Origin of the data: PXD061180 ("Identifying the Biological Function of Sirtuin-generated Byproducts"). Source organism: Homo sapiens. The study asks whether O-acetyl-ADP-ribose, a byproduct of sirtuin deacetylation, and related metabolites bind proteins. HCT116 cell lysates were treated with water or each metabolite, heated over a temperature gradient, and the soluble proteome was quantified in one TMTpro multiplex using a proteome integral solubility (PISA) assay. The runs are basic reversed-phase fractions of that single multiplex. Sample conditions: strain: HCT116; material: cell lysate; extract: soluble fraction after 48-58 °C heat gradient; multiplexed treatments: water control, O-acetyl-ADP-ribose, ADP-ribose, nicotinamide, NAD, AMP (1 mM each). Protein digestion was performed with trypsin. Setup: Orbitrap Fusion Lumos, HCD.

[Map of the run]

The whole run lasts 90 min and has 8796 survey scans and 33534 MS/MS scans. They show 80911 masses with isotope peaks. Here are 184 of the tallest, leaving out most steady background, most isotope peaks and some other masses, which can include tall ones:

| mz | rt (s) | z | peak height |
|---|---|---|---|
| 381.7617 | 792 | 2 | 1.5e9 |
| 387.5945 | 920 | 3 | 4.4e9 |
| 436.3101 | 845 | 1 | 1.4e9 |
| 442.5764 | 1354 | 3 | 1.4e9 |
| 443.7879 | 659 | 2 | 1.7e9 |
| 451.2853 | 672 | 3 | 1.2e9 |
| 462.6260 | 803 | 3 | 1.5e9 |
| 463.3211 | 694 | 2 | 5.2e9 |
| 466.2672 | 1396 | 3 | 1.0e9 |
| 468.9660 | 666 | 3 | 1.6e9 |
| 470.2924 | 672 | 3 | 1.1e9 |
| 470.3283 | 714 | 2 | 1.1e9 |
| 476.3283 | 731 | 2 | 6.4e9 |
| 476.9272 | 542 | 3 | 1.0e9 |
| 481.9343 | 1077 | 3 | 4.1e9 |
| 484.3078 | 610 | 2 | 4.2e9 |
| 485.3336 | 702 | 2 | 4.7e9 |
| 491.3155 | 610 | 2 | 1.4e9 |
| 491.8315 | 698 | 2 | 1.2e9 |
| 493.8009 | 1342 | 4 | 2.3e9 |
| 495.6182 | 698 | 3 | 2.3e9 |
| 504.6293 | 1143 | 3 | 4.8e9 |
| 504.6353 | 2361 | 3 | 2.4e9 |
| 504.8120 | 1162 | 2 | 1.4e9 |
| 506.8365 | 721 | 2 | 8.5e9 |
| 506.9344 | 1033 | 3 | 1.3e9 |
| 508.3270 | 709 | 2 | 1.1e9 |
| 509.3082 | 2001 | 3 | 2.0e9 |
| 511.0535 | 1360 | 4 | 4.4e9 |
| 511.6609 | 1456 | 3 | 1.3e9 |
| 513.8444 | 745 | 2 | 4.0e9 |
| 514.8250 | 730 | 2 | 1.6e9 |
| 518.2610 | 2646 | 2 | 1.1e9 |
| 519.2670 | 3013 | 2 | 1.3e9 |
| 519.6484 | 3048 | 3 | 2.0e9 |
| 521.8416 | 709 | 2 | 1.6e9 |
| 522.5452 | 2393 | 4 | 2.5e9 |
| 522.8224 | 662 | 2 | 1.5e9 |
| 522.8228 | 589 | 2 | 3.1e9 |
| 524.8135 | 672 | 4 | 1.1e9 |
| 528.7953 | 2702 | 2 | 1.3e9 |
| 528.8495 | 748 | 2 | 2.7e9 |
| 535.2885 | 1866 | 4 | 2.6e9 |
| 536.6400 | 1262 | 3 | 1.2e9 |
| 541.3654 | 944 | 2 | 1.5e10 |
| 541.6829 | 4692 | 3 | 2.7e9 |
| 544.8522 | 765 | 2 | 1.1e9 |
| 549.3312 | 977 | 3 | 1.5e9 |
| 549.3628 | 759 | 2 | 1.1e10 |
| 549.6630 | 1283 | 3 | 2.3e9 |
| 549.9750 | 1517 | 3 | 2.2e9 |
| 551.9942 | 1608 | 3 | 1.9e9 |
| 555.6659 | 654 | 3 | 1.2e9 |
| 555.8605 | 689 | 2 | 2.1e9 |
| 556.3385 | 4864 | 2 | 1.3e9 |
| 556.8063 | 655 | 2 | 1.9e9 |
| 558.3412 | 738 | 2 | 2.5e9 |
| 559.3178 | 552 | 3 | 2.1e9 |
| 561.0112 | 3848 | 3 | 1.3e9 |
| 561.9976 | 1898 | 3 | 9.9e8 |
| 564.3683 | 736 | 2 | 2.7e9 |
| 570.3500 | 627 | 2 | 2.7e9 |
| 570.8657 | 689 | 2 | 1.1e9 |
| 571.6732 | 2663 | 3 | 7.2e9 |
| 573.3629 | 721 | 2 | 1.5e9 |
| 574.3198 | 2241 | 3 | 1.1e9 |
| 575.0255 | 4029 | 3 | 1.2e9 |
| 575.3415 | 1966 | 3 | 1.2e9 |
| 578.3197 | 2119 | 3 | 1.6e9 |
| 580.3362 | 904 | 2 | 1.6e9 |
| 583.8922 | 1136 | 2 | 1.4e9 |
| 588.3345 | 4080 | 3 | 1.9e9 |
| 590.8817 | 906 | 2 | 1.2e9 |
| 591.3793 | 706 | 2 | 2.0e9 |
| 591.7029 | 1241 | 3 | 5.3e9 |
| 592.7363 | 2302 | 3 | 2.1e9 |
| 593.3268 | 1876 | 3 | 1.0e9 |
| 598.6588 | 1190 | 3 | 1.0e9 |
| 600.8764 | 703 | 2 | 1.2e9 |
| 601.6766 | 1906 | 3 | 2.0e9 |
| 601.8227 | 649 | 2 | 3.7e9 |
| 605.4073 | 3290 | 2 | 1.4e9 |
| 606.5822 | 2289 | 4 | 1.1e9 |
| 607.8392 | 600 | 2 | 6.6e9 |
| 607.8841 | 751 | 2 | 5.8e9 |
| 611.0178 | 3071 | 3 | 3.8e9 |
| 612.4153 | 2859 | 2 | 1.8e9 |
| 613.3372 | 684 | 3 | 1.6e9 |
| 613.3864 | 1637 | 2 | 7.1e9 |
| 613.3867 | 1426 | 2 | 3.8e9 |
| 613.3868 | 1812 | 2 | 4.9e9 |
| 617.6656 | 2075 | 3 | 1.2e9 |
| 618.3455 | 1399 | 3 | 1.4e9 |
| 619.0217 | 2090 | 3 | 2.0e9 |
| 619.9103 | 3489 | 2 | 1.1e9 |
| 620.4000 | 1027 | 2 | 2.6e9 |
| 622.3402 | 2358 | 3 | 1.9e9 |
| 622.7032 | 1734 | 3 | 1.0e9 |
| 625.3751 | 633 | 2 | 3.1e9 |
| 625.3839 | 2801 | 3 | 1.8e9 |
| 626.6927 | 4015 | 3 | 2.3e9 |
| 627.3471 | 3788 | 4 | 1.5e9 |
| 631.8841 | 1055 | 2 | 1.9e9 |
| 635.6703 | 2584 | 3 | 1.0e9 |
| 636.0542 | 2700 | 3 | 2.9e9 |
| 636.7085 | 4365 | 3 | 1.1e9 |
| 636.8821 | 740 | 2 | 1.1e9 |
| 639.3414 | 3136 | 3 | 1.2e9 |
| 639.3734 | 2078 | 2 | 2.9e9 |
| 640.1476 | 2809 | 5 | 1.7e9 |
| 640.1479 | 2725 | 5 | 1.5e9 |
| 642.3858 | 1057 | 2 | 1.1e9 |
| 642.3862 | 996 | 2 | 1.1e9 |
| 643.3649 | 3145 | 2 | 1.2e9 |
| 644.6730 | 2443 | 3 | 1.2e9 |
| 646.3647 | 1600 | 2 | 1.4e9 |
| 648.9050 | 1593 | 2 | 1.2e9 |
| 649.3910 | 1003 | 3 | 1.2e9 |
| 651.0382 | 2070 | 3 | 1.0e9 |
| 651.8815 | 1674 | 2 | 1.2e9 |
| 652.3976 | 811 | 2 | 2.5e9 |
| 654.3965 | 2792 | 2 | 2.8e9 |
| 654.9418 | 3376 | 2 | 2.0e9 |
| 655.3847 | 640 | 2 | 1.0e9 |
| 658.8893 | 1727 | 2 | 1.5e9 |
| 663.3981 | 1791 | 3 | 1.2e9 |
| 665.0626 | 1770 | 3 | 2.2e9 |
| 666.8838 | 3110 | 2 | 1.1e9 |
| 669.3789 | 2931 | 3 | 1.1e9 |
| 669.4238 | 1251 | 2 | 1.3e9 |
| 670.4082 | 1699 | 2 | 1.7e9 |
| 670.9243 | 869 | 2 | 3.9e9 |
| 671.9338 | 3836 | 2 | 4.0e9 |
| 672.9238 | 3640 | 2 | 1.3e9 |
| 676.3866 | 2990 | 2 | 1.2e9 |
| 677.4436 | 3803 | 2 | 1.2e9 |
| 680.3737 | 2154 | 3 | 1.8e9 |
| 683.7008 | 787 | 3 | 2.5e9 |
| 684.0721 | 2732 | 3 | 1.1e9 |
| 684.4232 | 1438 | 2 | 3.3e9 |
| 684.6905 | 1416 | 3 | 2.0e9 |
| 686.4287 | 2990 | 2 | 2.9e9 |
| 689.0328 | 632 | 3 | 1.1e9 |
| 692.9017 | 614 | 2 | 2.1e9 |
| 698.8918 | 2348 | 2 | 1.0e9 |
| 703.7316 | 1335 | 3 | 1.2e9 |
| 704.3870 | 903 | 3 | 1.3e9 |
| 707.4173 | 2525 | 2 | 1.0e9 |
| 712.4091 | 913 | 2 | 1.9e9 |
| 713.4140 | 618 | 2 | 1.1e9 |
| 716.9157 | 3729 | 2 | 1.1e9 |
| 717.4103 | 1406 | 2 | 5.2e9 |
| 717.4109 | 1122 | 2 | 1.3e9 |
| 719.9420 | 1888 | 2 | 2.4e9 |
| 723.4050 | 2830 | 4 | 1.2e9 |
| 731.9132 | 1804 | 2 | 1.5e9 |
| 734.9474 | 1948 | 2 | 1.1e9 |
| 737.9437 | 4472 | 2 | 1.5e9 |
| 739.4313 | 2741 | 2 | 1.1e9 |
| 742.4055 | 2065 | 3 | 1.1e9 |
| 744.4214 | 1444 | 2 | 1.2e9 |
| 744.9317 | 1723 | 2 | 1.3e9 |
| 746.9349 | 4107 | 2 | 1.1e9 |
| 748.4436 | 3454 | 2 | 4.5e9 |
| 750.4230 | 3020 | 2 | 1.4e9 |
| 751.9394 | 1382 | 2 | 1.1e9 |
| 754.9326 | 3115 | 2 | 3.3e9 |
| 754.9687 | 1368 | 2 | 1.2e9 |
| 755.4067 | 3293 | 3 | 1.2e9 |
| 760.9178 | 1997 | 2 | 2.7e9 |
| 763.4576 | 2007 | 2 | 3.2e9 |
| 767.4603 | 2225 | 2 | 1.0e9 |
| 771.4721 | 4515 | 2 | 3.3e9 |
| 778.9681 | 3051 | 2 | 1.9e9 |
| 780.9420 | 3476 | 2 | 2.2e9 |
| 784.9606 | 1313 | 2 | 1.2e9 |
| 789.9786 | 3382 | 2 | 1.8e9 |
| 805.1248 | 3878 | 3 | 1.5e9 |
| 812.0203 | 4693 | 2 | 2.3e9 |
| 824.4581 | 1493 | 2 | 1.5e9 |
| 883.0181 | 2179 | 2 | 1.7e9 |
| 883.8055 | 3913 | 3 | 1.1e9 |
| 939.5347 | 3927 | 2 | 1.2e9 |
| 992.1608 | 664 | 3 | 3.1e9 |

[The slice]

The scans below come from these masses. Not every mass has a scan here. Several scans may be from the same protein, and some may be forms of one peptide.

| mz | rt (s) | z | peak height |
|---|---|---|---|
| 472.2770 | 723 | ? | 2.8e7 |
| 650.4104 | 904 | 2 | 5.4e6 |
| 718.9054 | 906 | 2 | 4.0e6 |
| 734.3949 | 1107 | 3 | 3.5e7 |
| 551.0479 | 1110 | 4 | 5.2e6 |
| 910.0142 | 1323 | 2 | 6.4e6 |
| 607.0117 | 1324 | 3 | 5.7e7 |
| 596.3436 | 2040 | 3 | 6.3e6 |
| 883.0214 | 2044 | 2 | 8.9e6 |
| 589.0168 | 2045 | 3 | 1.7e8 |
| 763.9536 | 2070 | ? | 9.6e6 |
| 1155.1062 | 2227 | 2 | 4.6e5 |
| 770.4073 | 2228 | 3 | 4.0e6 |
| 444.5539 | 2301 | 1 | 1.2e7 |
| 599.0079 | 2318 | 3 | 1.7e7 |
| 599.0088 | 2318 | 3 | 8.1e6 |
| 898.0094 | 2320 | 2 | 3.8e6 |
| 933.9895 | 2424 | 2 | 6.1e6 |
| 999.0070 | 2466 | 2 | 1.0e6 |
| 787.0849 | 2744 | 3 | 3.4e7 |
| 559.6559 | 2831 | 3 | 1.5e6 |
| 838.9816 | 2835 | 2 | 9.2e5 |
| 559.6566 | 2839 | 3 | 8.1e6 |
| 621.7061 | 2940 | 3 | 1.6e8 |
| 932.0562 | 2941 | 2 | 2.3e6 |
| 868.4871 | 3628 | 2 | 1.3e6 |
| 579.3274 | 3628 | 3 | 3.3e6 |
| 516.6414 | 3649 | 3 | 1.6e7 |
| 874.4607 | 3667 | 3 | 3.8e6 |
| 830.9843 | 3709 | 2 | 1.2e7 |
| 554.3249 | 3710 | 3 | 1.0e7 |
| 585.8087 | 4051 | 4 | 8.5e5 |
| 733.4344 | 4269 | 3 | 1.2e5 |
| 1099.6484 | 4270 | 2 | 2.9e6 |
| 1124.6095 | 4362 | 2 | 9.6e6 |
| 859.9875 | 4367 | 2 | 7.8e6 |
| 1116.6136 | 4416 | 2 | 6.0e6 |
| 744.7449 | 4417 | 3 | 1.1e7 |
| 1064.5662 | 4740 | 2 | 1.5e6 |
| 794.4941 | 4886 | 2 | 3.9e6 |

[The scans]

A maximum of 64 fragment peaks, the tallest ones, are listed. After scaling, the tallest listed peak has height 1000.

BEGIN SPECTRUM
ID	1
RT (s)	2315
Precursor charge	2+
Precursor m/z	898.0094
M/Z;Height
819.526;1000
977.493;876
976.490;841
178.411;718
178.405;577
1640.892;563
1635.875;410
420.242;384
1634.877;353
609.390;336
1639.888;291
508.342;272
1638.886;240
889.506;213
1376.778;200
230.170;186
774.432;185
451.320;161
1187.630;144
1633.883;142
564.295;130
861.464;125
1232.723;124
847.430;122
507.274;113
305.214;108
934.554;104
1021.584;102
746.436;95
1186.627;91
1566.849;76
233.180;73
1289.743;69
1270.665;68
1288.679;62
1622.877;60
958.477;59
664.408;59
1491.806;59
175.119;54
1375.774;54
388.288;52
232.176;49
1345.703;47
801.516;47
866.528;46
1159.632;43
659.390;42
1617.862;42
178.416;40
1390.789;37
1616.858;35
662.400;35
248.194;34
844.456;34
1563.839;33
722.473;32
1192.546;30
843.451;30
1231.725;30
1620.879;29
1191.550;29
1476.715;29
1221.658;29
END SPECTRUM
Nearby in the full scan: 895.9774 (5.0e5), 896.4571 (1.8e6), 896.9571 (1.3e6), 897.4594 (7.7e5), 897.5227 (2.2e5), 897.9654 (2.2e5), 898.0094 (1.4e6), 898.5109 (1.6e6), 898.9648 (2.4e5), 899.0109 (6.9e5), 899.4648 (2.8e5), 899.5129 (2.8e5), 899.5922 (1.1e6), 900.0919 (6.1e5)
Potential peptides:
1. (tmtpro)-DSGPLSDPITGK(tmtpro), very high
From: ATP-dependent RNA helicase DHX30 (DHX30, Q7L2E3)
Peaks accounted for:
305.214  cleaved tag
420.242  b1
451.320  y1
507.274  b2
508.342  y2
564.295  b3
609.390  y3
722.473  y4
746.436  a5
774.432  b5
801.516  y5-18
819.526  y5
843.451  b6-18
861.464  b6
934.554  y6
958.477  b7-18
976.490  b7
977.493  b7+i
1021.584  y7
1186.627  b9
1231.725  y9
1375.774  y11

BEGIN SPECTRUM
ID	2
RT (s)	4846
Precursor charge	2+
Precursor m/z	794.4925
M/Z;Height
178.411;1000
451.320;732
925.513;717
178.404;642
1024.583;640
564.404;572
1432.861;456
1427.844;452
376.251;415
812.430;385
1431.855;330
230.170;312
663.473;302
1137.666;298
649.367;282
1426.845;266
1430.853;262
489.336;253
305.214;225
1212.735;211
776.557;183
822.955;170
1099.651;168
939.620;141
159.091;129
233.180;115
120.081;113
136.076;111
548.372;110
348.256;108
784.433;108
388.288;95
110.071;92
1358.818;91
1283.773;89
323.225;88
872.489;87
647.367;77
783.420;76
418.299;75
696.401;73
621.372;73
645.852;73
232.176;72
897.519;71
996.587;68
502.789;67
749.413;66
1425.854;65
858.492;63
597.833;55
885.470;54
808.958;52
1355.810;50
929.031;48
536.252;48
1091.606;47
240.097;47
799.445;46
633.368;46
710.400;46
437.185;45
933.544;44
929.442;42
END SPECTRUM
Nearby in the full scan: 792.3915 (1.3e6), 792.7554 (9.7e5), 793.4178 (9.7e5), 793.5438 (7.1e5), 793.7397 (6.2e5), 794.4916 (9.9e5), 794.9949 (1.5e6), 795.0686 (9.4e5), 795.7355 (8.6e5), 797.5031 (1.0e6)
Potential peptides:
1. (tmtpro)-ALC(cam)YLVLK(tmtpro), very high
From: Mitochondrial import receptor subunit TOM34 (TOMM34, Q15785)
Peaks accounted for:
136.076  imm Y
305.214  cleaved tag
348.256  a1
376.251  b1
437.185  internal LC(cam)Y
451.320  y1
489.336  b2
536.252  internal C(cam)YLV
564.404  y2
621.372  a3
649.367  b3
663.473  y3
776.557  y4
784.433  a4
812.430  b4
897.519  a5
925.513  b5
939.620  y5
996.587  a6
1024.583  b6
1099.651  y6
1137.666  b7
1212.735  y7

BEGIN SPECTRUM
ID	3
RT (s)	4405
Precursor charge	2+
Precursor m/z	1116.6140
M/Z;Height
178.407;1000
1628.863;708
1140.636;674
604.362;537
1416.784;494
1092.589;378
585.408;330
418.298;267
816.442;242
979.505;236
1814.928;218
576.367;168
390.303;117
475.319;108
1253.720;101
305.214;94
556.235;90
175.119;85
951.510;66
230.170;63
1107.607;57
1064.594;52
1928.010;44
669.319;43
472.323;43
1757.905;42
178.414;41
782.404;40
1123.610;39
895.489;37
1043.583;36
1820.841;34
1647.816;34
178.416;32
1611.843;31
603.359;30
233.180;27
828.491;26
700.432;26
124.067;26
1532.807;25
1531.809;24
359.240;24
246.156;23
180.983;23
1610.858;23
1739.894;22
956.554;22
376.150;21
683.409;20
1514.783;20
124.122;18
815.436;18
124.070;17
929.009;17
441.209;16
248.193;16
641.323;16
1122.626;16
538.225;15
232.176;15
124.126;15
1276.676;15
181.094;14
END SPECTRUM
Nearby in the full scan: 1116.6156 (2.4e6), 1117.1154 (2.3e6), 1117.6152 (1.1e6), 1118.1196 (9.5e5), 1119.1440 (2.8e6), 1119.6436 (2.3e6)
Potential peptides:
1. (tmtpro)-LGEPDYIPSQQDILLAR, very high
From: Guanine nucleotide-binding protein subunit alpha-13 (GNA13, Q14344)
Peaks accounted for:
175.119  y1
246.156  y2
305.214  cleaved tag
359.240  y3
376.150  internal PDY
390.303  a1
418.298  b1
441.209  internal PSQQ
472.323  y4
475.319  b2
556.235  internal PSQQD
576.367  a3
585.408  y5
604.362  b3
669.319  internal PSQQDI
683.409  b4-18
700.432  y6
816.442  b5
828.491  y7
951.510  a6
956.554  y8
979.505  b6
1043.583  y9
1064.594  a7
1092.589  b7
1107.607  prec-18^2
1122.626  y10-18
1123.610  y10-17
1140.636  y10
1253.720  y11
1276.676  b9
1416.784  y12
1514.783  b11-18
1531.809  y13
1532.807  y13+i
1610.858  y14-18
1611.843  y14-17
1628.863  y14
1647.816  b12
1739.894  y15-18
1757.905  y15
1814.928  y16

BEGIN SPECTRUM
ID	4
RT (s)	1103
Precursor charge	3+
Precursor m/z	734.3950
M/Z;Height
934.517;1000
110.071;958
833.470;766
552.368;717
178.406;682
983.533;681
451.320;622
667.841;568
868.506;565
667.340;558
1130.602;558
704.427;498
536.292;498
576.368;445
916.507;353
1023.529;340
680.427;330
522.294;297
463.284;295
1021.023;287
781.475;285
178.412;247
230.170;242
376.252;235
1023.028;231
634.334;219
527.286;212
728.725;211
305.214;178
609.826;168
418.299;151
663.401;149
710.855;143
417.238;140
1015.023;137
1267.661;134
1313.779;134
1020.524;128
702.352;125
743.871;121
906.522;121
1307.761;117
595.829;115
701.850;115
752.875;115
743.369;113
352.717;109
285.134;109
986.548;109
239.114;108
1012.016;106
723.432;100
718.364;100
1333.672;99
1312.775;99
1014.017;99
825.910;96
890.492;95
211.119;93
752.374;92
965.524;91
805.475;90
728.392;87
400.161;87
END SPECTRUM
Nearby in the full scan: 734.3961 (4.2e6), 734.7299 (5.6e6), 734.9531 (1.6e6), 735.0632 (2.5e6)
Potential peptides:
1. (tmtpro)-ASLQETHFDSTQTK(tmtpro), very high
From: UBX domain-containing protein 7 (UBXN7, O94888)
Peaks accounted for:
110.071  imm H
211.119  internal TH-28
239.114  internal TH
285.134  internal HF
305.214  cleaved tag
376.252  b1
400.161  internal HFD
451.320  y1
463.284  b2
527.286  b7-18^2
536.292  b7^2
552.368  y2
576.368  b3
609.826  b8^2
634.334  y8^2
663.401  y3-17
667.340  b9^2
667.841  b9^2+i
680.427  y3
701.850  b10-18^2
702.352  b10-18^2+i
704.427  b4
710.855  b10^2
728.392  prec-18^3
728.725  prec-17^3
752.374  b11-18^2
752.875  b11-18^2+i
781.475  y4
805.475  a5
833.470  b5
868.506  y5
906.522  a6
916.507  b6-18
934.517  b6
965.524  y6-18
983.533  y6
1130.602  y7
1267.661  y8
1333.672  b9

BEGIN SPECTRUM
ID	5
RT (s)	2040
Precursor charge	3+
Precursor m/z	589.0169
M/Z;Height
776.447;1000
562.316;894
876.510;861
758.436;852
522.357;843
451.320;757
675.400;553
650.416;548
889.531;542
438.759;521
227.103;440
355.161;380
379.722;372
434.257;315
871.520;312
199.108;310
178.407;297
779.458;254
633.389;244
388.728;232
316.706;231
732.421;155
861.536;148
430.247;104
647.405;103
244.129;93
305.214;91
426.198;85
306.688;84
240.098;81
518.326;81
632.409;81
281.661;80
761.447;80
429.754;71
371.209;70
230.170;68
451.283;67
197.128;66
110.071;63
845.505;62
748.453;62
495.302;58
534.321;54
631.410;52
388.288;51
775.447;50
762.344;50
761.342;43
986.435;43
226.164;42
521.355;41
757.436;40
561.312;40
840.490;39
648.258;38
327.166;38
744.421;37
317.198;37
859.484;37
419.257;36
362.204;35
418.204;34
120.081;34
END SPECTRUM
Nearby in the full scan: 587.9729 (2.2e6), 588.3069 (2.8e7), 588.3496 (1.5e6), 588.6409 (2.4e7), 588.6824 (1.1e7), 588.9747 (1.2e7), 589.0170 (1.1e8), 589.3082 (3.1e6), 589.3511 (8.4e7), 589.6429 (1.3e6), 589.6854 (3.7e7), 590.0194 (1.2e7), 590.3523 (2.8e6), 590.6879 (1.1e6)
Potential peptides:
1. (tmtpro)-EQITLPEQAK(tmtpro), very high
From: UBX domain-containing protein 7 (UBXN7, O94888)
Peaks accounted for:
199.108  internal PE-28
226.164  y1^2
227.103  internal PE
305.214  cleaved tag
317.198  y3-17^2
355.161  internal PEQ
426.198  internal PEQA
429.754  y5-18^2
430.247  y5-17^2
434.257  b1
438.759  y5^2
451.320  y1
495.302  y6^2
522.357  y2
534.321  a2
562.316  b2
632.409  y3-18
633.389  y3-17
647.405  a3
650.416  y3
675.400  b3
748.453  a4
758.436  b4-18
761.447  y4-18
776.447  b4
779.458  y4
859.484  y5-17
861.536  a5
871.520  b5-18
876.510  y5
889.531  b5
Looks chimeric with: (tmtpro)-NVLFSHLDDNER (3+, m/z 588.31): y3 418.204, b2 518.326, b3 631.410, y5 648.258, y6 761.342

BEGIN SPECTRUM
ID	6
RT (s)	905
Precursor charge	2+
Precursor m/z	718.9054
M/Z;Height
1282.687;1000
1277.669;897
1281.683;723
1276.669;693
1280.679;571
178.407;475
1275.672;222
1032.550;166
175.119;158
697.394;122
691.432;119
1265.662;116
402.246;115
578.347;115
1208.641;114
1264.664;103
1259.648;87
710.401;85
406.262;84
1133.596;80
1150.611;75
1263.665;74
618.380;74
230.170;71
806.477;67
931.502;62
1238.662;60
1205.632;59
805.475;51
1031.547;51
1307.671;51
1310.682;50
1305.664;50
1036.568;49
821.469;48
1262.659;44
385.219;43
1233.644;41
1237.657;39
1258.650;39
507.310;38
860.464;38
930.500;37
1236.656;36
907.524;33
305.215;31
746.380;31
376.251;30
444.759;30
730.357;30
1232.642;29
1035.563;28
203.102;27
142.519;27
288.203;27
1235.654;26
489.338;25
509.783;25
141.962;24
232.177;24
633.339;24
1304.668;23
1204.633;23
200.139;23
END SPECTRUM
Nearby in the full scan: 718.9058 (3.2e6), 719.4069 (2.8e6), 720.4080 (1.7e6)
Potential peptides:
1. (tmtpro)-TTAINTENIR, high
From: Guanine nucleotide-binding protein subunit alpha-13 (GNA13, Q14344)
Peaks accounted for:
175.119  y1
288.203  y2
305.215  cleaved tag
385.219  y3-17
402.246  y3
406.262  b1
507.310  b2
578.347  b3
691.432  b4
746.380  y6
805.475  b5
930.500  y8
1031.547  y9
1035.563  b7

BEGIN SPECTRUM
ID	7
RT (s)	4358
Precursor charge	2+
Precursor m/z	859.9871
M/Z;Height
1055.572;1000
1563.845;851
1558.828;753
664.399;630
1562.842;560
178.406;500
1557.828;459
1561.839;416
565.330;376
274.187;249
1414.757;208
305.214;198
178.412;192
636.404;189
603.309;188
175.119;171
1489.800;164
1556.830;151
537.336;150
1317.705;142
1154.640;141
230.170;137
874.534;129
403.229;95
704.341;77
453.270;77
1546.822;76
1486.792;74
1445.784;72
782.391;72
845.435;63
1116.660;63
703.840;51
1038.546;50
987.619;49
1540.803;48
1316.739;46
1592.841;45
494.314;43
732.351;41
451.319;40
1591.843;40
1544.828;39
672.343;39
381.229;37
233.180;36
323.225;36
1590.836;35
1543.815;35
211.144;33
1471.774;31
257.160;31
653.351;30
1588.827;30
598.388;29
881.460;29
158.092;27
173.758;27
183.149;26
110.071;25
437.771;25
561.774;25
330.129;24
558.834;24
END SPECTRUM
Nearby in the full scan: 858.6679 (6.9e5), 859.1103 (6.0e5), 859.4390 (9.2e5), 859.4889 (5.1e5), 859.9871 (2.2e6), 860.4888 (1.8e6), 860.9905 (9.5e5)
Potential peptides:
1. (tmtpro)-PYVPLLEAEEVR, very high
From: ATP-dependent RNA helicase DHX30 (DHX30, Q7L2E3)
Peaks accounted for:
158.092  y1-17
175.119  y1
183.149  internal PL-28
211.144  internal PL
257.160  y2-17
274.187  y2
305.214  cleaved tag
330.129  internal EAE
403.229  y3
453.270  internal PLLE
537.336  a2
565.330  b2
603.309  y5
636.404  a3
653.351  internal PLLEAE
664.399  b3
732.351  y6
845.435  y7
874.534  b5
987.619  b6
1038.546  y9-17
1055.572  y9
1116.660  b7
1154.640  y10
1316.739  b9
1317.705  y11
1445.784  b10

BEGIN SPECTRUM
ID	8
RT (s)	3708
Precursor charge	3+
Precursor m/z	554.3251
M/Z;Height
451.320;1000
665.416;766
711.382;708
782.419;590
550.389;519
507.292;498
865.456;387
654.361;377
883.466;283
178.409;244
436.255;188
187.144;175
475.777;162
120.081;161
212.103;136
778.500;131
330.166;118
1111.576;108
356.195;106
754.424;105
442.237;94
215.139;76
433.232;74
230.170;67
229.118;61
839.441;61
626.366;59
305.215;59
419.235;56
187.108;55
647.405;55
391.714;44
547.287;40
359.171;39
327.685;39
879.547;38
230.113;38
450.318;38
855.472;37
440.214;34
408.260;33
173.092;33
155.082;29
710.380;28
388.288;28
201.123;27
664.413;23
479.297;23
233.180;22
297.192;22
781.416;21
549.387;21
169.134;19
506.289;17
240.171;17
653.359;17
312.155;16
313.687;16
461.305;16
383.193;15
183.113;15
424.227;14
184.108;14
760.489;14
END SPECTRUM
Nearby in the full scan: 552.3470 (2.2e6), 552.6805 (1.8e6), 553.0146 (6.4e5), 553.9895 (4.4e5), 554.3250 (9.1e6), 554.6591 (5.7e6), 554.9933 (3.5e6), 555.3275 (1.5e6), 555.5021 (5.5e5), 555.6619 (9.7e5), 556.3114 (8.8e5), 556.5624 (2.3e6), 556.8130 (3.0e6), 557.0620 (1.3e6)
Potential peptides:
1. (tmtpro)-MAFGATLDVK(tmtpro), very high
From: Protein transport protein Sec23B (SEC23B, Q15437)
Peaks accounted for:
120.081  imm F
155.082  internal AT-18
173.092  internal AT
187.144  internal TL-28
201.123  internal LD-28
212.103  internal GAT-18
215.139  internal TL
229.118  internal LD
230.113  internal GAT
305.215  cleaved tag
312.155  internal TLD-18
330.166  internal TLD
408.260  a1
436.255  b1
451.320  y1
479.297  a2
507.292  b2
550.389  y2
626.366  a3
647.405  y3-18
654.361  b3
665.416  y3
711.382  b4
754.424  a5
760.489  y4-18
778.500  y4
782.419  b5
855.472  a6
865.456  b6-18
879.547  y5
883.466  b6
1111.576  b8

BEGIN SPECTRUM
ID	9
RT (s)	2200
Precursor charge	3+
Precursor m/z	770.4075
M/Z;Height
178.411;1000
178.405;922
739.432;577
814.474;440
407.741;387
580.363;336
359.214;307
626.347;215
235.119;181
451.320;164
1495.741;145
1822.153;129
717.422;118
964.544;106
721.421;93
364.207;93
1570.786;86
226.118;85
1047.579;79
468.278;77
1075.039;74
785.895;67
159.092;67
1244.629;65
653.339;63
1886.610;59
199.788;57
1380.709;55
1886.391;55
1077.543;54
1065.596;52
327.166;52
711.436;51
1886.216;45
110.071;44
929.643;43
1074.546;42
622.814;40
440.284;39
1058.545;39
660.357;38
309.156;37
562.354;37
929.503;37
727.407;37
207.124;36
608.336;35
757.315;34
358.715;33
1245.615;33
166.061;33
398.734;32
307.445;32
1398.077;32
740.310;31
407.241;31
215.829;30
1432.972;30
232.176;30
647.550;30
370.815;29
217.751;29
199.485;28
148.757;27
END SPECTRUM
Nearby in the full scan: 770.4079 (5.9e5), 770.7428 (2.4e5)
Potential peptides:
1. (tmtpro)-YGTLPQTWEDPHEK(tmtpro), very high
From: Inorganic pyrophosphatase 2, mitochondrial (PPA2, Q9H2U2)
Peaks accounted for:
110.071  imm H
159.092  imm W
207.124  internal PH-28
226.118  internal PQ
235.119  internal PH
309.156  internal PQT-18
327.166  internal PQT
359.214  y3^2
398.734  y4-18^2
407.741  y4^2
440.284  a1
451.320  y1
468.278  b1
562.354  y2-18
580.363  y2
608.336  b3-18
622.814  y7^2
626.347  b3
711.436  a4
717.422  y3
721.421  b4-18
739.432  b4
757.315  internal PQTWED
785.895  y10^2
814.474  y4
929.503  y5
964.544  b6
1047.579  b7-18
1058.545  y6
1065.596  b7
1244.629  y7
1380.709  b9
1495.741  b10
1570.786  y10

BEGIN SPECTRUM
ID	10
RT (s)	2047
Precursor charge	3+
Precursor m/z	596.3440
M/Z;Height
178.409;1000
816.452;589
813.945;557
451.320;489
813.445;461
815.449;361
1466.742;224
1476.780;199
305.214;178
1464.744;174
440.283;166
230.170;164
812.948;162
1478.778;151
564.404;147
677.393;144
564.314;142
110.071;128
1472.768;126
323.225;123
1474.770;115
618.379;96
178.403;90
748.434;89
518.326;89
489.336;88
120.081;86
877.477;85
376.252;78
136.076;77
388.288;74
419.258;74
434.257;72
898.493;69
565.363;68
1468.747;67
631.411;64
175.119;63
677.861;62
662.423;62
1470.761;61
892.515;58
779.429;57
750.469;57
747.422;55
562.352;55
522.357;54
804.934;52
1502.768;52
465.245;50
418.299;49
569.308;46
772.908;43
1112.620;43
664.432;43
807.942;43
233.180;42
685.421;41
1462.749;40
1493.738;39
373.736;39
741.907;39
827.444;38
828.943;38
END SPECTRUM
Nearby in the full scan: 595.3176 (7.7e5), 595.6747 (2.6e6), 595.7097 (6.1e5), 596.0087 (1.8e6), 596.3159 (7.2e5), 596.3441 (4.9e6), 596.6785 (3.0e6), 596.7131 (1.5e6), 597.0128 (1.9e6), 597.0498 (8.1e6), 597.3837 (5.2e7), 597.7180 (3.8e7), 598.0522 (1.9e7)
Potential peptides:
1. (tmtpro)-EQITLPEQAK(tmtpro), carrying a sodium ion in place of a proton (+21.982 Da) at an undetermined site, very low
From: UBX domain-containing protein 7 (UBXN7, O94888), if the peptide is right
Peaks accounted for:
305.214  cleaved tag
434.257  b1
451.320  y1
522.357  y2
677.393  y9^2
898.493  y5
1112.620  y7

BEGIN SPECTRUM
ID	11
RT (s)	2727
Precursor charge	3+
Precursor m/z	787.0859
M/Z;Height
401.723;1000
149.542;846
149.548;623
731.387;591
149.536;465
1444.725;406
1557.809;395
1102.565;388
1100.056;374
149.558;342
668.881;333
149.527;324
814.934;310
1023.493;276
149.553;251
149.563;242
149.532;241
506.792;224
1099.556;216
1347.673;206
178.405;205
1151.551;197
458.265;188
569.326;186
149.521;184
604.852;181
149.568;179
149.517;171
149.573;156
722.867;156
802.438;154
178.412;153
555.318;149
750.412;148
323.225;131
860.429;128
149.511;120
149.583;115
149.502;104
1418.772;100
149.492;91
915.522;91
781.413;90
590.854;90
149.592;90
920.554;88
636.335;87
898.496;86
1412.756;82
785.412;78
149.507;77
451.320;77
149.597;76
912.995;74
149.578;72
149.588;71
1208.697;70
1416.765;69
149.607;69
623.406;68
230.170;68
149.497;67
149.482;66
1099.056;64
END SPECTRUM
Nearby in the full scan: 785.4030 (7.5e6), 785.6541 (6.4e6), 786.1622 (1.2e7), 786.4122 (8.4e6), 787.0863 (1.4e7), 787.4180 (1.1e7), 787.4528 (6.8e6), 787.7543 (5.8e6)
Potential peptides:
1. (tmtpro)-ERPDLPPVQYEPVLC(cam)SR, very high
From: Protein transport protein Sec23B (SEC23B, Q15437)
Peaks accounted for:
401.723  b4^2
458.265  b5^2
506.792  b6^2
555.318  b7^2
604.852  b8^2
668.881  b9^2
722.867  y12^2
731.387  y6
750.412  b10^2
781.413  prec-17^3
785.412  b4-17
802.438  b4
814.934  b11^2
860.429  y7
898.496  b5-17
912.995  b13^2
915.522  b5
1023.493  y8
1151.551  y9
1208.697  b8
1347.673  y11
1444.725  y12
1557.809  y13

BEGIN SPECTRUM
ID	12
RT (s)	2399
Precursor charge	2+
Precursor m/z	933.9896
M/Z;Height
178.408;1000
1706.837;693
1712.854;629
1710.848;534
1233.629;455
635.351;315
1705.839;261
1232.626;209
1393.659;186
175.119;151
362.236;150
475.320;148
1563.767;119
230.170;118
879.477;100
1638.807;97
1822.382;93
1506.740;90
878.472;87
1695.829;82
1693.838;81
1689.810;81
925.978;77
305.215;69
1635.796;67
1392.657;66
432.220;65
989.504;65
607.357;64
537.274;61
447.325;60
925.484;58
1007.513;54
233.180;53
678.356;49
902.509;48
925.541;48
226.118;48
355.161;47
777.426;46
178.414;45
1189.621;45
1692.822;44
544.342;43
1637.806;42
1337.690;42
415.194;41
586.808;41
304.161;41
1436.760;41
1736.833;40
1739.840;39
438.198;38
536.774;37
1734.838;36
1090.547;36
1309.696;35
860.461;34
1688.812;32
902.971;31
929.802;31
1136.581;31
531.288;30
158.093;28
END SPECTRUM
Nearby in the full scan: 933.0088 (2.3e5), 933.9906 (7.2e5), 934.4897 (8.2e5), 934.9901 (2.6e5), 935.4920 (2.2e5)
Potential peptides:
1. (tmtpro)-GLC(cam)PQETVFVQER, very high
From: UBX domain-containing protein 7 (UBXN7, O94888)
Peaks accounted for:
158.093  y1-17
175.119  y1
304.161  y2
305.215  cleaved tag
355.161  internal PQE
362.236  b1
415.194  y3-17
432.220  y3
447.325  a2
475.320  b2
531.288  y4
607.357  a3
635.351  b3
678.356  y5
777.426  y6
860.461  b5
878.472  y7
989.504  b6
1007.513  y8
1090.547  b7
1189.621  b8
1232.626  y10
1392.657  y11

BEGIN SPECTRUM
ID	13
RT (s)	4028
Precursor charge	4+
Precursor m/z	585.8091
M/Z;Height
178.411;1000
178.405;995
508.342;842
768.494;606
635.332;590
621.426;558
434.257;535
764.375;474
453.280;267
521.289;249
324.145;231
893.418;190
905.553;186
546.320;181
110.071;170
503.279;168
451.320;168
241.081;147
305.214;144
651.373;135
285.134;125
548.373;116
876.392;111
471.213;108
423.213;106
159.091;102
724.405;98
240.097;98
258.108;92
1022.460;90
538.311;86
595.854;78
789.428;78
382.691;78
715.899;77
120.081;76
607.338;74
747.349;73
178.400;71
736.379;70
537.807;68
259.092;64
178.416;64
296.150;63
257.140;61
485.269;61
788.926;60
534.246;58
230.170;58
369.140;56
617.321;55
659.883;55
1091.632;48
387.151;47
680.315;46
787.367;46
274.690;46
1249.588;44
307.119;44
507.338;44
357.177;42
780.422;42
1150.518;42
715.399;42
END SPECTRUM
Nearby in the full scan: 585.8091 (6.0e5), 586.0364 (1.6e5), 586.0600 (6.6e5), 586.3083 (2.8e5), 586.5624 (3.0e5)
Potential peptides:
1. (tmtpro)-ESNEEEQVWHFLGK(tmtpro), very high
From: Inorganic pyrophosphatase 2, mitochondrial (PPA2, Q9H2U2)
Peaks accounted for:
110.071  imm H
120.081  imm F
159.091  imm W
240.097  internal EQ-18
241.081  internal EE-18
257.140  internal HF-28
258.108  internal EQ
259.092  internal EE
285.134  internal HF
296.150  internal WH-28
305.214  cleaved tag
324.145  internal WH
357.177  internal EQV
369.140  internal EEQ-18
387.151  internal EEQ
423.213  internal VWH
434.257  b1
451.320  y1
453.280  y5^2
471.213  internal WHF
503.279  b2-18
508.342  y2
521.289  b2
537.807  y6-17^2
538.311  y6-17^2+i
546.320  y6^2
595.854  y7^2
607.338  a3
617.321  b3-18
621.426  y3
635.332  b3
651.373  y8-17^2
659.883  y8^2
715.399  y9-18^2
724.405  y9^2
736.379  a4
747.349  b4-17
764.375  b4
768.494  y4
788.926  y10^2
789.428  y10^2+i
876.392  b5-17
893.418  b5
905.553  y5
1022.460  b6
1091.632  y6
1150.518  b7
1249.588  b8

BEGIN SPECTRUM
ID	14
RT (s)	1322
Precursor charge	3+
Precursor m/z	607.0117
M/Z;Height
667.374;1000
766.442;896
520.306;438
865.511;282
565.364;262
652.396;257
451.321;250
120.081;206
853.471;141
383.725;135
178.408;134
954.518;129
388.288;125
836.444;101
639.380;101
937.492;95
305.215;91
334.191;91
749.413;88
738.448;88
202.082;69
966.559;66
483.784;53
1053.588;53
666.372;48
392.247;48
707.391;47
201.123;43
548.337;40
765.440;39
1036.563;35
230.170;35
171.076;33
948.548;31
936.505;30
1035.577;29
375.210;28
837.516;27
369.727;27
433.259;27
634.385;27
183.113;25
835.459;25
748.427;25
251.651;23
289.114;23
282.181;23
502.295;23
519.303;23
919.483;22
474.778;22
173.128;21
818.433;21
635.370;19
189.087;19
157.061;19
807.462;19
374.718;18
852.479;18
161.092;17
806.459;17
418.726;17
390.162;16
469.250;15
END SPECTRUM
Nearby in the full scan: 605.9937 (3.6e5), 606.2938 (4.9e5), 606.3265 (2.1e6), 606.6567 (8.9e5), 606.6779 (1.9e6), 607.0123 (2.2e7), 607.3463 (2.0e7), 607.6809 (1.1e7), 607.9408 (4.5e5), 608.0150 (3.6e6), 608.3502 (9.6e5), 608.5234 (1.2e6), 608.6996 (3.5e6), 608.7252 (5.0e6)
Potential peptides:
1. (tmtpro)-SQFVVTSNSNK(tmtpro), very high
From: Suppressor of tumorigenicity 14 protein (ST14, Q9Y5Y6)
Peaks accounted for:
120.081  imm F
161.092  internal TS-28
171.076  internal TS-18
173.128  internal VT-28
183.113  internal VT-18
189.087  internal TS
201.123  internal VT
202.082  internal SN
289.114  internal SNS
305.215  cleaved tag
374.718  y4-18^2
375.210  y4-17^2
383.725  y4^2
390.162  internal TSNS
392.247  b1
418.726  y5-17^2
451.321  y1
469.250  y6-17^2
502.295  b2-18
520.306  b2
548.337  y2-17
565.364  y2
634.385  y3-18
635.370  y3-17
639.380  a3
652.396  y3
667.374  b3
738.448  a4
748.427  b4-18
749.413  b4-17
766.442  b4
835.459  y5-18
836.444  y5-17
837.516  a5
853.471  y5
865.511  b5
936.505  y6-18
937.492  y6-17
948.548  b6-18
954.518  y6
966.559  b6
1035.577  b7-18
1036.563  b7-17
1053.588  b7

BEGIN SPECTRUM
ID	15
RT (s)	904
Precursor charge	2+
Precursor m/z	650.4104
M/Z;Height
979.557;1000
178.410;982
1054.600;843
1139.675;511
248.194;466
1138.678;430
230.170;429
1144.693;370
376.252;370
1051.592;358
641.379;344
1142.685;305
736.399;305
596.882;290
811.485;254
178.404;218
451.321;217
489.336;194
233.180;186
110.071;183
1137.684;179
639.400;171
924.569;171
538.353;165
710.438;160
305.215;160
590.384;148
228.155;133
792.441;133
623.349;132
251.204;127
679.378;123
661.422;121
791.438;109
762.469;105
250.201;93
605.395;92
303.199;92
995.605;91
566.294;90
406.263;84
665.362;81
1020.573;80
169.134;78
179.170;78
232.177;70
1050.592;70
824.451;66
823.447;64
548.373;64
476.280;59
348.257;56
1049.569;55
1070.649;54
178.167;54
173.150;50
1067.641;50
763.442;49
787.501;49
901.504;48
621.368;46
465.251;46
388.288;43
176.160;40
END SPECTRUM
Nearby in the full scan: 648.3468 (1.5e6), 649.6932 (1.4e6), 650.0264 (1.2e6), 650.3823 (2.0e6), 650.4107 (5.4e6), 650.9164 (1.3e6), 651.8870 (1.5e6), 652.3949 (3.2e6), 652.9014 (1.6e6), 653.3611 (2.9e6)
Potential peptides:
1. (tmtpro)-ATLATSK(tmtpro), low
2. (tmtpro)-ALTATSK(tmtpro), very low
The order of two neighbouring residues is in doubt.
From: Centrosomal protein of 126 kDa (CEP126, Q9P2H0), if the peptide is right
Fragments explained for the first candidate:
305.215  cleaved tag
348.257  a1
376.252  b1
451.321  y1
538.353  y2
590.384  b3
639.400  y3
661.422  b4
710.438  y4
762.469  b5
924.569  y6

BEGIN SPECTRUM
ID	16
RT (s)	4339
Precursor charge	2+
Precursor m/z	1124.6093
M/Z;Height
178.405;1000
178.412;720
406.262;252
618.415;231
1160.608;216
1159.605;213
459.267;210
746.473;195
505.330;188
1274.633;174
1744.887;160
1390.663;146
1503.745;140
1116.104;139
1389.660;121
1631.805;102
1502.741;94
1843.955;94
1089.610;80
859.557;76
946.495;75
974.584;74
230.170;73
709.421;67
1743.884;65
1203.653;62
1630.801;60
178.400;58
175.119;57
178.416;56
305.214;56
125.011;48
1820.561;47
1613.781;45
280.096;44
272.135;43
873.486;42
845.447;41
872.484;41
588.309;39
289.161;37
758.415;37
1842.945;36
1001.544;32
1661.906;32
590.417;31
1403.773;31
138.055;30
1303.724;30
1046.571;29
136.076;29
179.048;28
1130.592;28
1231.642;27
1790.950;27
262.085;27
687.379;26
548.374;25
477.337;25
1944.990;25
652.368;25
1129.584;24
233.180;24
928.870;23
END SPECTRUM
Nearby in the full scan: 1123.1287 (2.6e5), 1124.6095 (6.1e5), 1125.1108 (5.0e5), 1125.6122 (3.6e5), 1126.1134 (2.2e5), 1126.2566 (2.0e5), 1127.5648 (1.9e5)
Potential peptides:
1. (tmtpro)-TVLQIDDNVTSAVEGINR, very high
From: Mitochondrial import receptor subunit TOM34 (TOMM34, Q15785)
Peaks accounted for:
175.119  y1
272.135  y2-17
289.161  y2
305.214  cleaved tag
406.262  b1
459.267  y4
477.337  a2
505.330  b2
588.309  y5
590.417  a3
618.415  b3
687.379  y6
746.473  b4
758.415  y7
845.447  y8
859.557  b5
946.495  y9
974.584  b6
1089.610  b7
1116.104  prec-17^2
1159.605  y11
1160.608  y11+i
1203.653  b8
1274.633  y12
1389.660  y13
1390.663  y13+i
1403.773  b10
1502.741  y14
1503.745  y14+i
1613.781  y15-17
1630.801  y15
1631.805  y15+i
1743.884  y16
1842.945  y17

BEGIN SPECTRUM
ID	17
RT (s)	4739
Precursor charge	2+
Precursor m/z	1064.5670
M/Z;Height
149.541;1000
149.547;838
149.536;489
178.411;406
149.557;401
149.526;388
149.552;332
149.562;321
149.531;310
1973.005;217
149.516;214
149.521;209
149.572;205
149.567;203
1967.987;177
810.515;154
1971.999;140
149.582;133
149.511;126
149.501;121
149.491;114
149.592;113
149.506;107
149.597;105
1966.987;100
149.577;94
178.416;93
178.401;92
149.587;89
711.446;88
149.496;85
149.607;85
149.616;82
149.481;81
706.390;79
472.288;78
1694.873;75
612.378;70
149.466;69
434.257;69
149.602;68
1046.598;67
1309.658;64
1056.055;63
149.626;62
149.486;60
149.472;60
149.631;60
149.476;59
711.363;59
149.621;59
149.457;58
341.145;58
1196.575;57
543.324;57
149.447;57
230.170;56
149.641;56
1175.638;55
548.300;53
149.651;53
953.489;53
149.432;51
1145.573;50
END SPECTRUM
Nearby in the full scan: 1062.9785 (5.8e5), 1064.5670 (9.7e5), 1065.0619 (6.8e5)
Potential peptides:
1. (tmtpro)-ENYLEENLLYAPSLR, high
From: ATP-dependent RNA helicase DHX30 (DHX30, Q7L2E3)
Peaks accounted for:
434.257  b1
472.288  y4
543.324  y5
548.300  b2
706.390  y6
711.363  b3
953.489  b5
1046.598  y9
1056.055  prec-17^2
1175.638  y10
1196.575  b7
1309.658  b8
1694.873  y14

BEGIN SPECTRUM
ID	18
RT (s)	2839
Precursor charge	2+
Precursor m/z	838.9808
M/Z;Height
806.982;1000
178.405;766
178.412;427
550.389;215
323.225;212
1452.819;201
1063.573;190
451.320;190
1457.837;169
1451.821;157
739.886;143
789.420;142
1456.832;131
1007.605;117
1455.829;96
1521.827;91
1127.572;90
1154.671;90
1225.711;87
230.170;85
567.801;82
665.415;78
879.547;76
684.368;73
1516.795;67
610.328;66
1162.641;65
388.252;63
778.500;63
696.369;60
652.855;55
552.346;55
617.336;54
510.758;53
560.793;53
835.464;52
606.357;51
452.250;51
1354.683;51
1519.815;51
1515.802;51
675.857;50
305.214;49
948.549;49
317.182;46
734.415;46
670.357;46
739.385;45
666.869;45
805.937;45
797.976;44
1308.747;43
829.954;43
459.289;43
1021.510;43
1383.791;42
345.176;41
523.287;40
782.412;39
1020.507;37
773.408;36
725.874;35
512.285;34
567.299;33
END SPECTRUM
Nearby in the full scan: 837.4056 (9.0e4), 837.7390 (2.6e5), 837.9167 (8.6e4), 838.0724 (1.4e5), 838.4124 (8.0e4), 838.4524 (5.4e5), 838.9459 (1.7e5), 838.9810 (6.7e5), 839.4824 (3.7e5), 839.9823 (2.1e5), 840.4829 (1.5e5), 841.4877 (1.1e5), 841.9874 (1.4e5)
Relative to scan 8, the neutral mass is about 15.99 Da heavier. Shared peaks include that scan's y1, y2, y3, y4 and y5. Moved by the same mass: scan 8's b1 to 452.250, b2 to 523.287, b3 to 670.357, b8 to 1127.572.
Potential peptides:
1. (tmtpro)-M(ox)AFGATLDVK(tmtpro), very high
From: Protein transport protein Sec23B (SEC23B, Q15437)
Peaks accounted for:
305.214  cleaved tag
451.320  y1
452.250  b1
459.289  b2-64
523.287  b2
550.389  y2
606.357  b3-64
665.415  y3
670.357  b3
734.415  b5-64
778.500  y4
806.982  prec-64^2
835.464  b6-64
879.547  y5
948.549  b7-64
1007.605  y7
1063.573  b8-64
1127.572  b8
1154.671  y8
1162.641  b9-64
1225.711  y9

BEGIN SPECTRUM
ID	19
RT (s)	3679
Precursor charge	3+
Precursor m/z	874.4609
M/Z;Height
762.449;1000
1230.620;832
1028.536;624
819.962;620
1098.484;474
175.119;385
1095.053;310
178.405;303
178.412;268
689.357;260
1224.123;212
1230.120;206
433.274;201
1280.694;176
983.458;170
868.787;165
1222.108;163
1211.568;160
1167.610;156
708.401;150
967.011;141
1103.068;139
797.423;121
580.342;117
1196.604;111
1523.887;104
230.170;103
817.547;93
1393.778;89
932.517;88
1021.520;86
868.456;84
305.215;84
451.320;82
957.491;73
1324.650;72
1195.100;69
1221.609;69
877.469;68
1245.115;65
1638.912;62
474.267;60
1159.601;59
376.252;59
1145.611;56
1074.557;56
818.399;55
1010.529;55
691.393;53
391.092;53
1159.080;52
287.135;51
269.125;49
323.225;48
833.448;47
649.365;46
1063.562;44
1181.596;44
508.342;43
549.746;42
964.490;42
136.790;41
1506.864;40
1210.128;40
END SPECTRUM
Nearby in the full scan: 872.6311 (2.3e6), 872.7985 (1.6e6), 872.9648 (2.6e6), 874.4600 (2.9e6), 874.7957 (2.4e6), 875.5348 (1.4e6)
Potential peptides:
1. (tmtpro)-QFQC(cam)DDLIIRPLESQGIER, very high
From: Mediator of RNA polymerase II transcription subunit 7 (MED7, O43513)
Peaks accounted for:
175.119  y1
287.135  y2-17
305.215  cleaved tag
391.092  internal C(cam)DD
433.274  b1
474.267  y4
580.342  b2
649.365  y11^2
689.357  y6
708.401  b3
762.449  y13^2
797.423  b10^2
818.399  y7
819.962  y14^2
868.456  prec-18^3
868.787  prec-17^3
877.469  y15^2
957.491  y16^2
967.011  b13^2
983.458  b5
1010.529  b14^2
1021.520  y17^2
1028.536  y9
1074.557  b15^2
1095.053  y18^2
1098.484  b6
1103.068  b16^2
1159.601  b17^2
1167.610  y10-17
1211.568  b7
1224.123  b18^2
1280.694  y11-17
1324.650  b8
1393.778  y12-17
1506.864  y13-17
1523.887  y13
1638.912  y14

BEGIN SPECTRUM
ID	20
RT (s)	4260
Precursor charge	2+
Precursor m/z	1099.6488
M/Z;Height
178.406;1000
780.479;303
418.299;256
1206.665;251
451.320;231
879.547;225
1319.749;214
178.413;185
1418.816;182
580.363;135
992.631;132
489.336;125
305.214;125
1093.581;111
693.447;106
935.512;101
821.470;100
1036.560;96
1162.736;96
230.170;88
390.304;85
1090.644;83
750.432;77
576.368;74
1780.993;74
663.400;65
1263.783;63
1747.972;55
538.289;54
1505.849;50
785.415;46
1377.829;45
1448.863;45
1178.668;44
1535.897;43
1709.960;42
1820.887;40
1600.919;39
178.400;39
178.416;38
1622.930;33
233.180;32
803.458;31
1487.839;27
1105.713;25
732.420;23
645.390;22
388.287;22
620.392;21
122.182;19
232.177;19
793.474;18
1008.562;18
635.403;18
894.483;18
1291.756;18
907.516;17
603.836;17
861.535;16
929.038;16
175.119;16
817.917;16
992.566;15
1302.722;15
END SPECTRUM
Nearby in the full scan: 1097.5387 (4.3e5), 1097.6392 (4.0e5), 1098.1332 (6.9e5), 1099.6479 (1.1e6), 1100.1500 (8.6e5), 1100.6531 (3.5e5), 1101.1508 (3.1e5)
Potential peptides:
1. (tmtpro)-IASSSANTGLIVSLEK(tmtpro), very high
From: Ragulator complex protein LAMTOR3 (LAMTOR3, Q9UHA4)
Peaks accounted for:
305.214  cleaved tag
390.304  a1
418.299  b1
451.320  y1
489.336  b2
576.368  b3
580.363  y2
635.403  a4
645.390  b4-18
663.400  b4
693.447  y3
732.420  b5-18
750.432  b5
780.479  y4
793.474  a6
803.458  b6-18
821.470  b6
861.535  y5-18
879.547  y5
907.516  a7
935.512  b7
992.631  y6
1008.562  a8
1036.560  b8
1090.644  prec-18^2
1093.581  b9
1105.713  y7
1162.736  y8
1178.668  a10
1206.665  b10
1263.783  y9
1291.756  a11
1302.722  b11-17
1319.749  b11
1377.829  y10
1418.816  b12
1448.863  y11
1487.839  b13-18
1505.849  b13
1535.897  y12
1600.919  b14-18
1622.930  y13
1709.960  y14
1747.972  b15
1780.993  y15

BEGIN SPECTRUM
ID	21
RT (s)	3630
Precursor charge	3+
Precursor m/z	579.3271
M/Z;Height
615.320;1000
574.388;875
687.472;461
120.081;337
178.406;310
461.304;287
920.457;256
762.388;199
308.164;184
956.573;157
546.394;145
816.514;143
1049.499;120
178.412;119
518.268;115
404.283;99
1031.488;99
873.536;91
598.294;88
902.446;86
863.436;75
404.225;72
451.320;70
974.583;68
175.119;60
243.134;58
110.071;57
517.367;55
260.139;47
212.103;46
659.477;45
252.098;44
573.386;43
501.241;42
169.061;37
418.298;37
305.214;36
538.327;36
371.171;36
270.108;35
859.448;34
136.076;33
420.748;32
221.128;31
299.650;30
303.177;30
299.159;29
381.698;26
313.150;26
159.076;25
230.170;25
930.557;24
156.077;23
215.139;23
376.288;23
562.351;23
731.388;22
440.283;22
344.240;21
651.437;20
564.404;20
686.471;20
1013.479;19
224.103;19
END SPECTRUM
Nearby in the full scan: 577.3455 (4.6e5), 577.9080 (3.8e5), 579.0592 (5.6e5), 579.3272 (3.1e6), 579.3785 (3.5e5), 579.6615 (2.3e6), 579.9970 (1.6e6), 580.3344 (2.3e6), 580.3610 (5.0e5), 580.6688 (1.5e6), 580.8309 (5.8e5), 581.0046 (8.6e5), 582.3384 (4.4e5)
Potential peptides:
1. (tmtpro)-VGLLEGTFPNTGAR, very high
From: Protein transport protein Sec23B (SEC23B, Q15437)
Peaks accounted for:
120.081  imm F
159.076  internal GT
175.119  y1
212.103  internal PN
215.139  internal LE-28
243.134  internal LE
299.159  y6-18^2
299.650  y6-17^2
303.177  y3
305.214  cleaved tag
308.164  y6^2
313.150  internal PNT
376.288  a1
381.698  y7^2
404.225  y4
404.283  b1
461.304  b2
501.241  y5-17
518.268  y5
546.394  a3
574.388  b3
598.294  y6-17
615.320  y6
659.477  a4
687.472  b4
762.388  y7
816.514  b5
863.436  y8
873.536  b6
902.446  y9-18
920.457  y9
956.573  b7-18
974.583  b7
1031.488  y10-18
1049.499  y10

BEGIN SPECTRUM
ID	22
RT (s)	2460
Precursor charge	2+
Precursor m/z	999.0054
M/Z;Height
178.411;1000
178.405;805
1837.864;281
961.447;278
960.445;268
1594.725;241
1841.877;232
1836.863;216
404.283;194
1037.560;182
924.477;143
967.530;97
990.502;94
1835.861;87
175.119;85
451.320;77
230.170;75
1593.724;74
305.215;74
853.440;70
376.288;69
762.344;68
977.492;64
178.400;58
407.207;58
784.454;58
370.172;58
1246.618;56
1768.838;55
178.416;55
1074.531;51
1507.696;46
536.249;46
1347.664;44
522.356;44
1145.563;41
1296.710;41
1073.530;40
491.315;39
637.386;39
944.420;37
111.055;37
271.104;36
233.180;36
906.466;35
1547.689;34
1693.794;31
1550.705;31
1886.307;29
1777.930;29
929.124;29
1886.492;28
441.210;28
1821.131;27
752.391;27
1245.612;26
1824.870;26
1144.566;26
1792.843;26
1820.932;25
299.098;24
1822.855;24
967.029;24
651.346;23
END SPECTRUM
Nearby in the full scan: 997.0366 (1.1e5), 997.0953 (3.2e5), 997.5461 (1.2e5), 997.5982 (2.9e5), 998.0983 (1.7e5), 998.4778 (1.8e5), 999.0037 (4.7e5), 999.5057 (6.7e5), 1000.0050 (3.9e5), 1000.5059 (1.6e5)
Potential peptides:
1. (tmtpro)-VSC(cam)TTAIPTPEEMTR, very high
From: TGF-beta-activated kinase 1 and MAP3K7-binding protein 3 (TAB3, Q8N5C8)
Peaks accounted for:
175.119  y1
305.215  cleaved tag
376.288  a1
404.283  b1
407.207  y3
491.315  b2
536.249  y4
651.346  b3
752.391  b4
762.344  y6
853.440  b5
906.466  b6-18
924.477  b6
960.445  y8
961.447  y8+i
1037.560  b7
1073.530  y9
1074.531  y9+i
1144.566  y10
1245.612  y11
1593.724  y14

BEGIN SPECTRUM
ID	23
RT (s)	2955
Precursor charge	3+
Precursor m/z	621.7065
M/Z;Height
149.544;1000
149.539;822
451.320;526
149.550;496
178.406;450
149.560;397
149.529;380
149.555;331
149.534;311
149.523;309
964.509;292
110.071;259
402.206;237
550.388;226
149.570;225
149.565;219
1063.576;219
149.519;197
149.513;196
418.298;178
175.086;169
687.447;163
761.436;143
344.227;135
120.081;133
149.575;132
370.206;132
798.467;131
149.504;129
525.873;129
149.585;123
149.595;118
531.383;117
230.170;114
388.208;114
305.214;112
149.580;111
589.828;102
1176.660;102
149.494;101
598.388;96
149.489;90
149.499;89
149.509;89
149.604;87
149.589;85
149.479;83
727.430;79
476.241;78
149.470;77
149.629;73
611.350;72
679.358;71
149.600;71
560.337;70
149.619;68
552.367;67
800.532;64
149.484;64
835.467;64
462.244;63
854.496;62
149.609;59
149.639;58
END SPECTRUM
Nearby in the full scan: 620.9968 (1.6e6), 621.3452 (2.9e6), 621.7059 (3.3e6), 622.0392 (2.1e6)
Potential peptides:
1. (tmtpro)-ILSC(cam)GEVIHVK(tmtpro), very high
From: Inorganic pyrophosphatase 2, mitochondrial (PPA2, Q9H2U2)
Peaks accounted for:
110.071  imm H
305.214  cleaved tag
344.227  y3^2
418.298  b1
451.320  y1
531.383  b2
550.388  y2
687.447  y3
800.532  y4
835.467  b5
964.509  b6
1063.576  b7
1176.660  b8

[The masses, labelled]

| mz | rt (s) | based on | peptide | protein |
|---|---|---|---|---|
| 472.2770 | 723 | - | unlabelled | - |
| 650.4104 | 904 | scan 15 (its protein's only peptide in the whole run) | (tmtpro)-ATLATSK(tmtpro) (uncertain) | CEP126, if the peptide is right (rests on one peptide) |
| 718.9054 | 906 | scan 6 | (tmtpro)-TTAINTENIR | GNA13 |
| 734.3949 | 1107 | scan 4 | (tmtpro)-ASLQETHFDSTQTK(tmtpro) | UBXN7 |
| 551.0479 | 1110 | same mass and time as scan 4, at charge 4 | (tmtpro)-ASLQETHFDSTQTK(tmtpro) | UBXN7 |
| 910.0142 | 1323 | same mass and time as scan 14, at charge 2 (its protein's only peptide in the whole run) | (tmtpro)-SQFVVTSNSNK(tmtpro) | ST14 (rests on one peptide) |
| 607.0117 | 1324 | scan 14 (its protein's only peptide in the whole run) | (tmtpro)-SQFVVTSNSNK(tmtpro) | ST14 (rests on one peptide) |
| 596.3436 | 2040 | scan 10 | (tmtpro)-EQITLPEQAK(tmtpro) + a sodium ion in place of a proton (+21.982 Da) (site open) (only a guess) | UBXN7, if the peptide is right |
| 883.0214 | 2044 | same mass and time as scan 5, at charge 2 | (tmtpro)-EQITLPEQAK(tmtpro) | UBXN7 |
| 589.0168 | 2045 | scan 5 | (tmtpro)-EQITLPEQAK(tmtpro) | UBXN7 |
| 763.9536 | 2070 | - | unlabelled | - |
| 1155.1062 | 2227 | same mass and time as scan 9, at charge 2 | (tmtpro)-YGTLPQTWEDPHEK(tmtpro) | PPA2 |
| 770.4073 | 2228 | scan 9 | (tmtpro)-YGTLPQTWEDPHEK(tmtpro) | PPA2 |
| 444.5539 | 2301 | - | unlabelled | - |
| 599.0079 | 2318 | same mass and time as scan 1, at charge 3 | (tmtpro)-DSGPLSDPITGK(tmtpro) | DHX30 |
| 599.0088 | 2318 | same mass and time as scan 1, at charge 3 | (tmtpro)-DSGPLSDPITGK(tmtpro) | DHX30 |
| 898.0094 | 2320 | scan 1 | (tmtpro)-DSGPLSDPITGK(tmtpro) | DHX30 |
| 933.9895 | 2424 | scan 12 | (tmtpro)-GLC(cam)PQETVFVQER | UBXN7 |
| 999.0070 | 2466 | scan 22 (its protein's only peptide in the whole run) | (tmtpro)-VSC(cam)TTAIPTPEEMTR | TAB3 (rests on one peptide) |
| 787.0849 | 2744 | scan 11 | (tmtpro)-ERPDLPPVQYEPVLC(cam)SR | SEC23B |
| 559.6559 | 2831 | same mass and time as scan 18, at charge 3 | (tmtpro)-M(ox)AFGATLDVK(tmtpro) | SEC23B |
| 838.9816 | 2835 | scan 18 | (tmtpro)-M(ox)AFGATLDVK(tmtpro) | SEC23B |
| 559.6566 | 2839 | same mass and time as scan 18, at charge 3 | (tmtpro)-M(ox)AFGATLDVK(tmtpro) | SEC23B |
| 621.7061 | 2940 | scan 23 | (tmtpro)-ILSC(cam)GEVIHVK(tmtpro) | PPA2 |
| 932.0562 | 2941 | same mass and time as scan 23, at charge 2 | (tmtpro)-ILSC(cam)GEVIHVK(tmtpro) | PPA2 |
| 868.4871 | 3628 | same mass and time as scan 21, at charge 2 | (tmtpro)-VGLLEGTFPNTGAR | SEC23B |
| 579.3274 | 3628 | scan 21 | (tmtpro)-VGLLEGTFPNTGAR | SEC23B |
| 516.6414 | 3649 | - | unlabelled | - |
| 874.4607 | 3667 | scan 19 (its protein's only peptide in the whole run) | (tmtpro)-QFQC(cam)DDLIIRPLESQGIER | MED7 (rests on one peptide) |
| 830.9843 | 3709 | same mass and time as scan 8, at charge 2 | (tmtpro)-MAFGATLDVK(tmtpro) | SEC23B |
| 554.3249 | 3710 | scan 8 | (tmtpro)-MAFGATLDVK(tmtpro) | SEC23B |
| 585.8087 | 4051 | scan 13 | (tmtpro)-ESNEEEQVWHFLGK(tmtpro) | PPA2 |
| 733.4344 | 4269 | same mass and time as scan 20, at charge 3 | (tmtpro)-IASSSANTGLIVSLEK(tmtpro) | LAMTOR3 |
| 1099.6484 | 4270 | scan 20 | (tmtpro)-IASSSANTGLIVSLEK(tmtpro) | LAMTOR3 |
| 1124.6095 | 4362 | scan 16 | (tmtpro)-TVLQIDDNVTSAVEGINR | TOMM34 |
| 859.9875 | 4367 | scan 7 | (tmtpro)-PYVPLLEAEEVR | DHX30 |
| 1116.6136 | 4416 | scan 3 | (tmtpro)-LGEPDYIPSQQDILLAR | GNA13 |
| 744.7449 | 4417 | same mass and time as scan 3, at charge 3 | (tmtpro)-LGEPDYIPSQQDILLAR | GNA13 |
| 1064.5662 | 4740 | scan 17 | (tmtpro)-ENYLEENLLYAPSLR | DHX30 |
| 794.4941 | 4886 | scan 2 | (tmtpro)-ALC(cam)YLVLK(tmtpro) | TOMM34 |

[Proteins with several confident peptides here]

- Scans 1, 7 and 17: 3 peptides of ATP-dependent RNA helicase DHX30 (DHX30, Q7L2E3). These scans cover residues 389-412 and 959-973 of its 1194 residues.
- Scans 2 and 16: 2 peptides of Mitochondrial import receptor subunit TOM34 (TOMM34, Q15785). These scans cover residues 110-127 and 234-241 of its 309 residues.
- Scans 3 and 6: 2 peptides of Guanine nucleotide-binding protein subunit alpha-13 (GNA13, Q14344). These scans cover residues 184-200 and 347-356 of its 377 residues.
- Scans 4, 5 and 12: 3 peptides of UBX domain-containing protein 7 (UBXN7, O94888). These scans cover residues 296-309, 425-434 and 476-488 of its 489 residues. Scan 10 may belong here too.
- Scans 8, 11, 18 and 21: 3 peptides of Protein transport protein Sec23B (SEC23B, Q15437). These scans cover residues 47-63, 274-287 and 402-411 of its 767 residues.
- Scans 9, 13 and 23: 3 peptides of Inorganic pyrophosphatase 2, mitochondrial (PPA2, Q9H2U2). These scans cover residues 142-155, 177-187 and 321-334 of its 334 residues.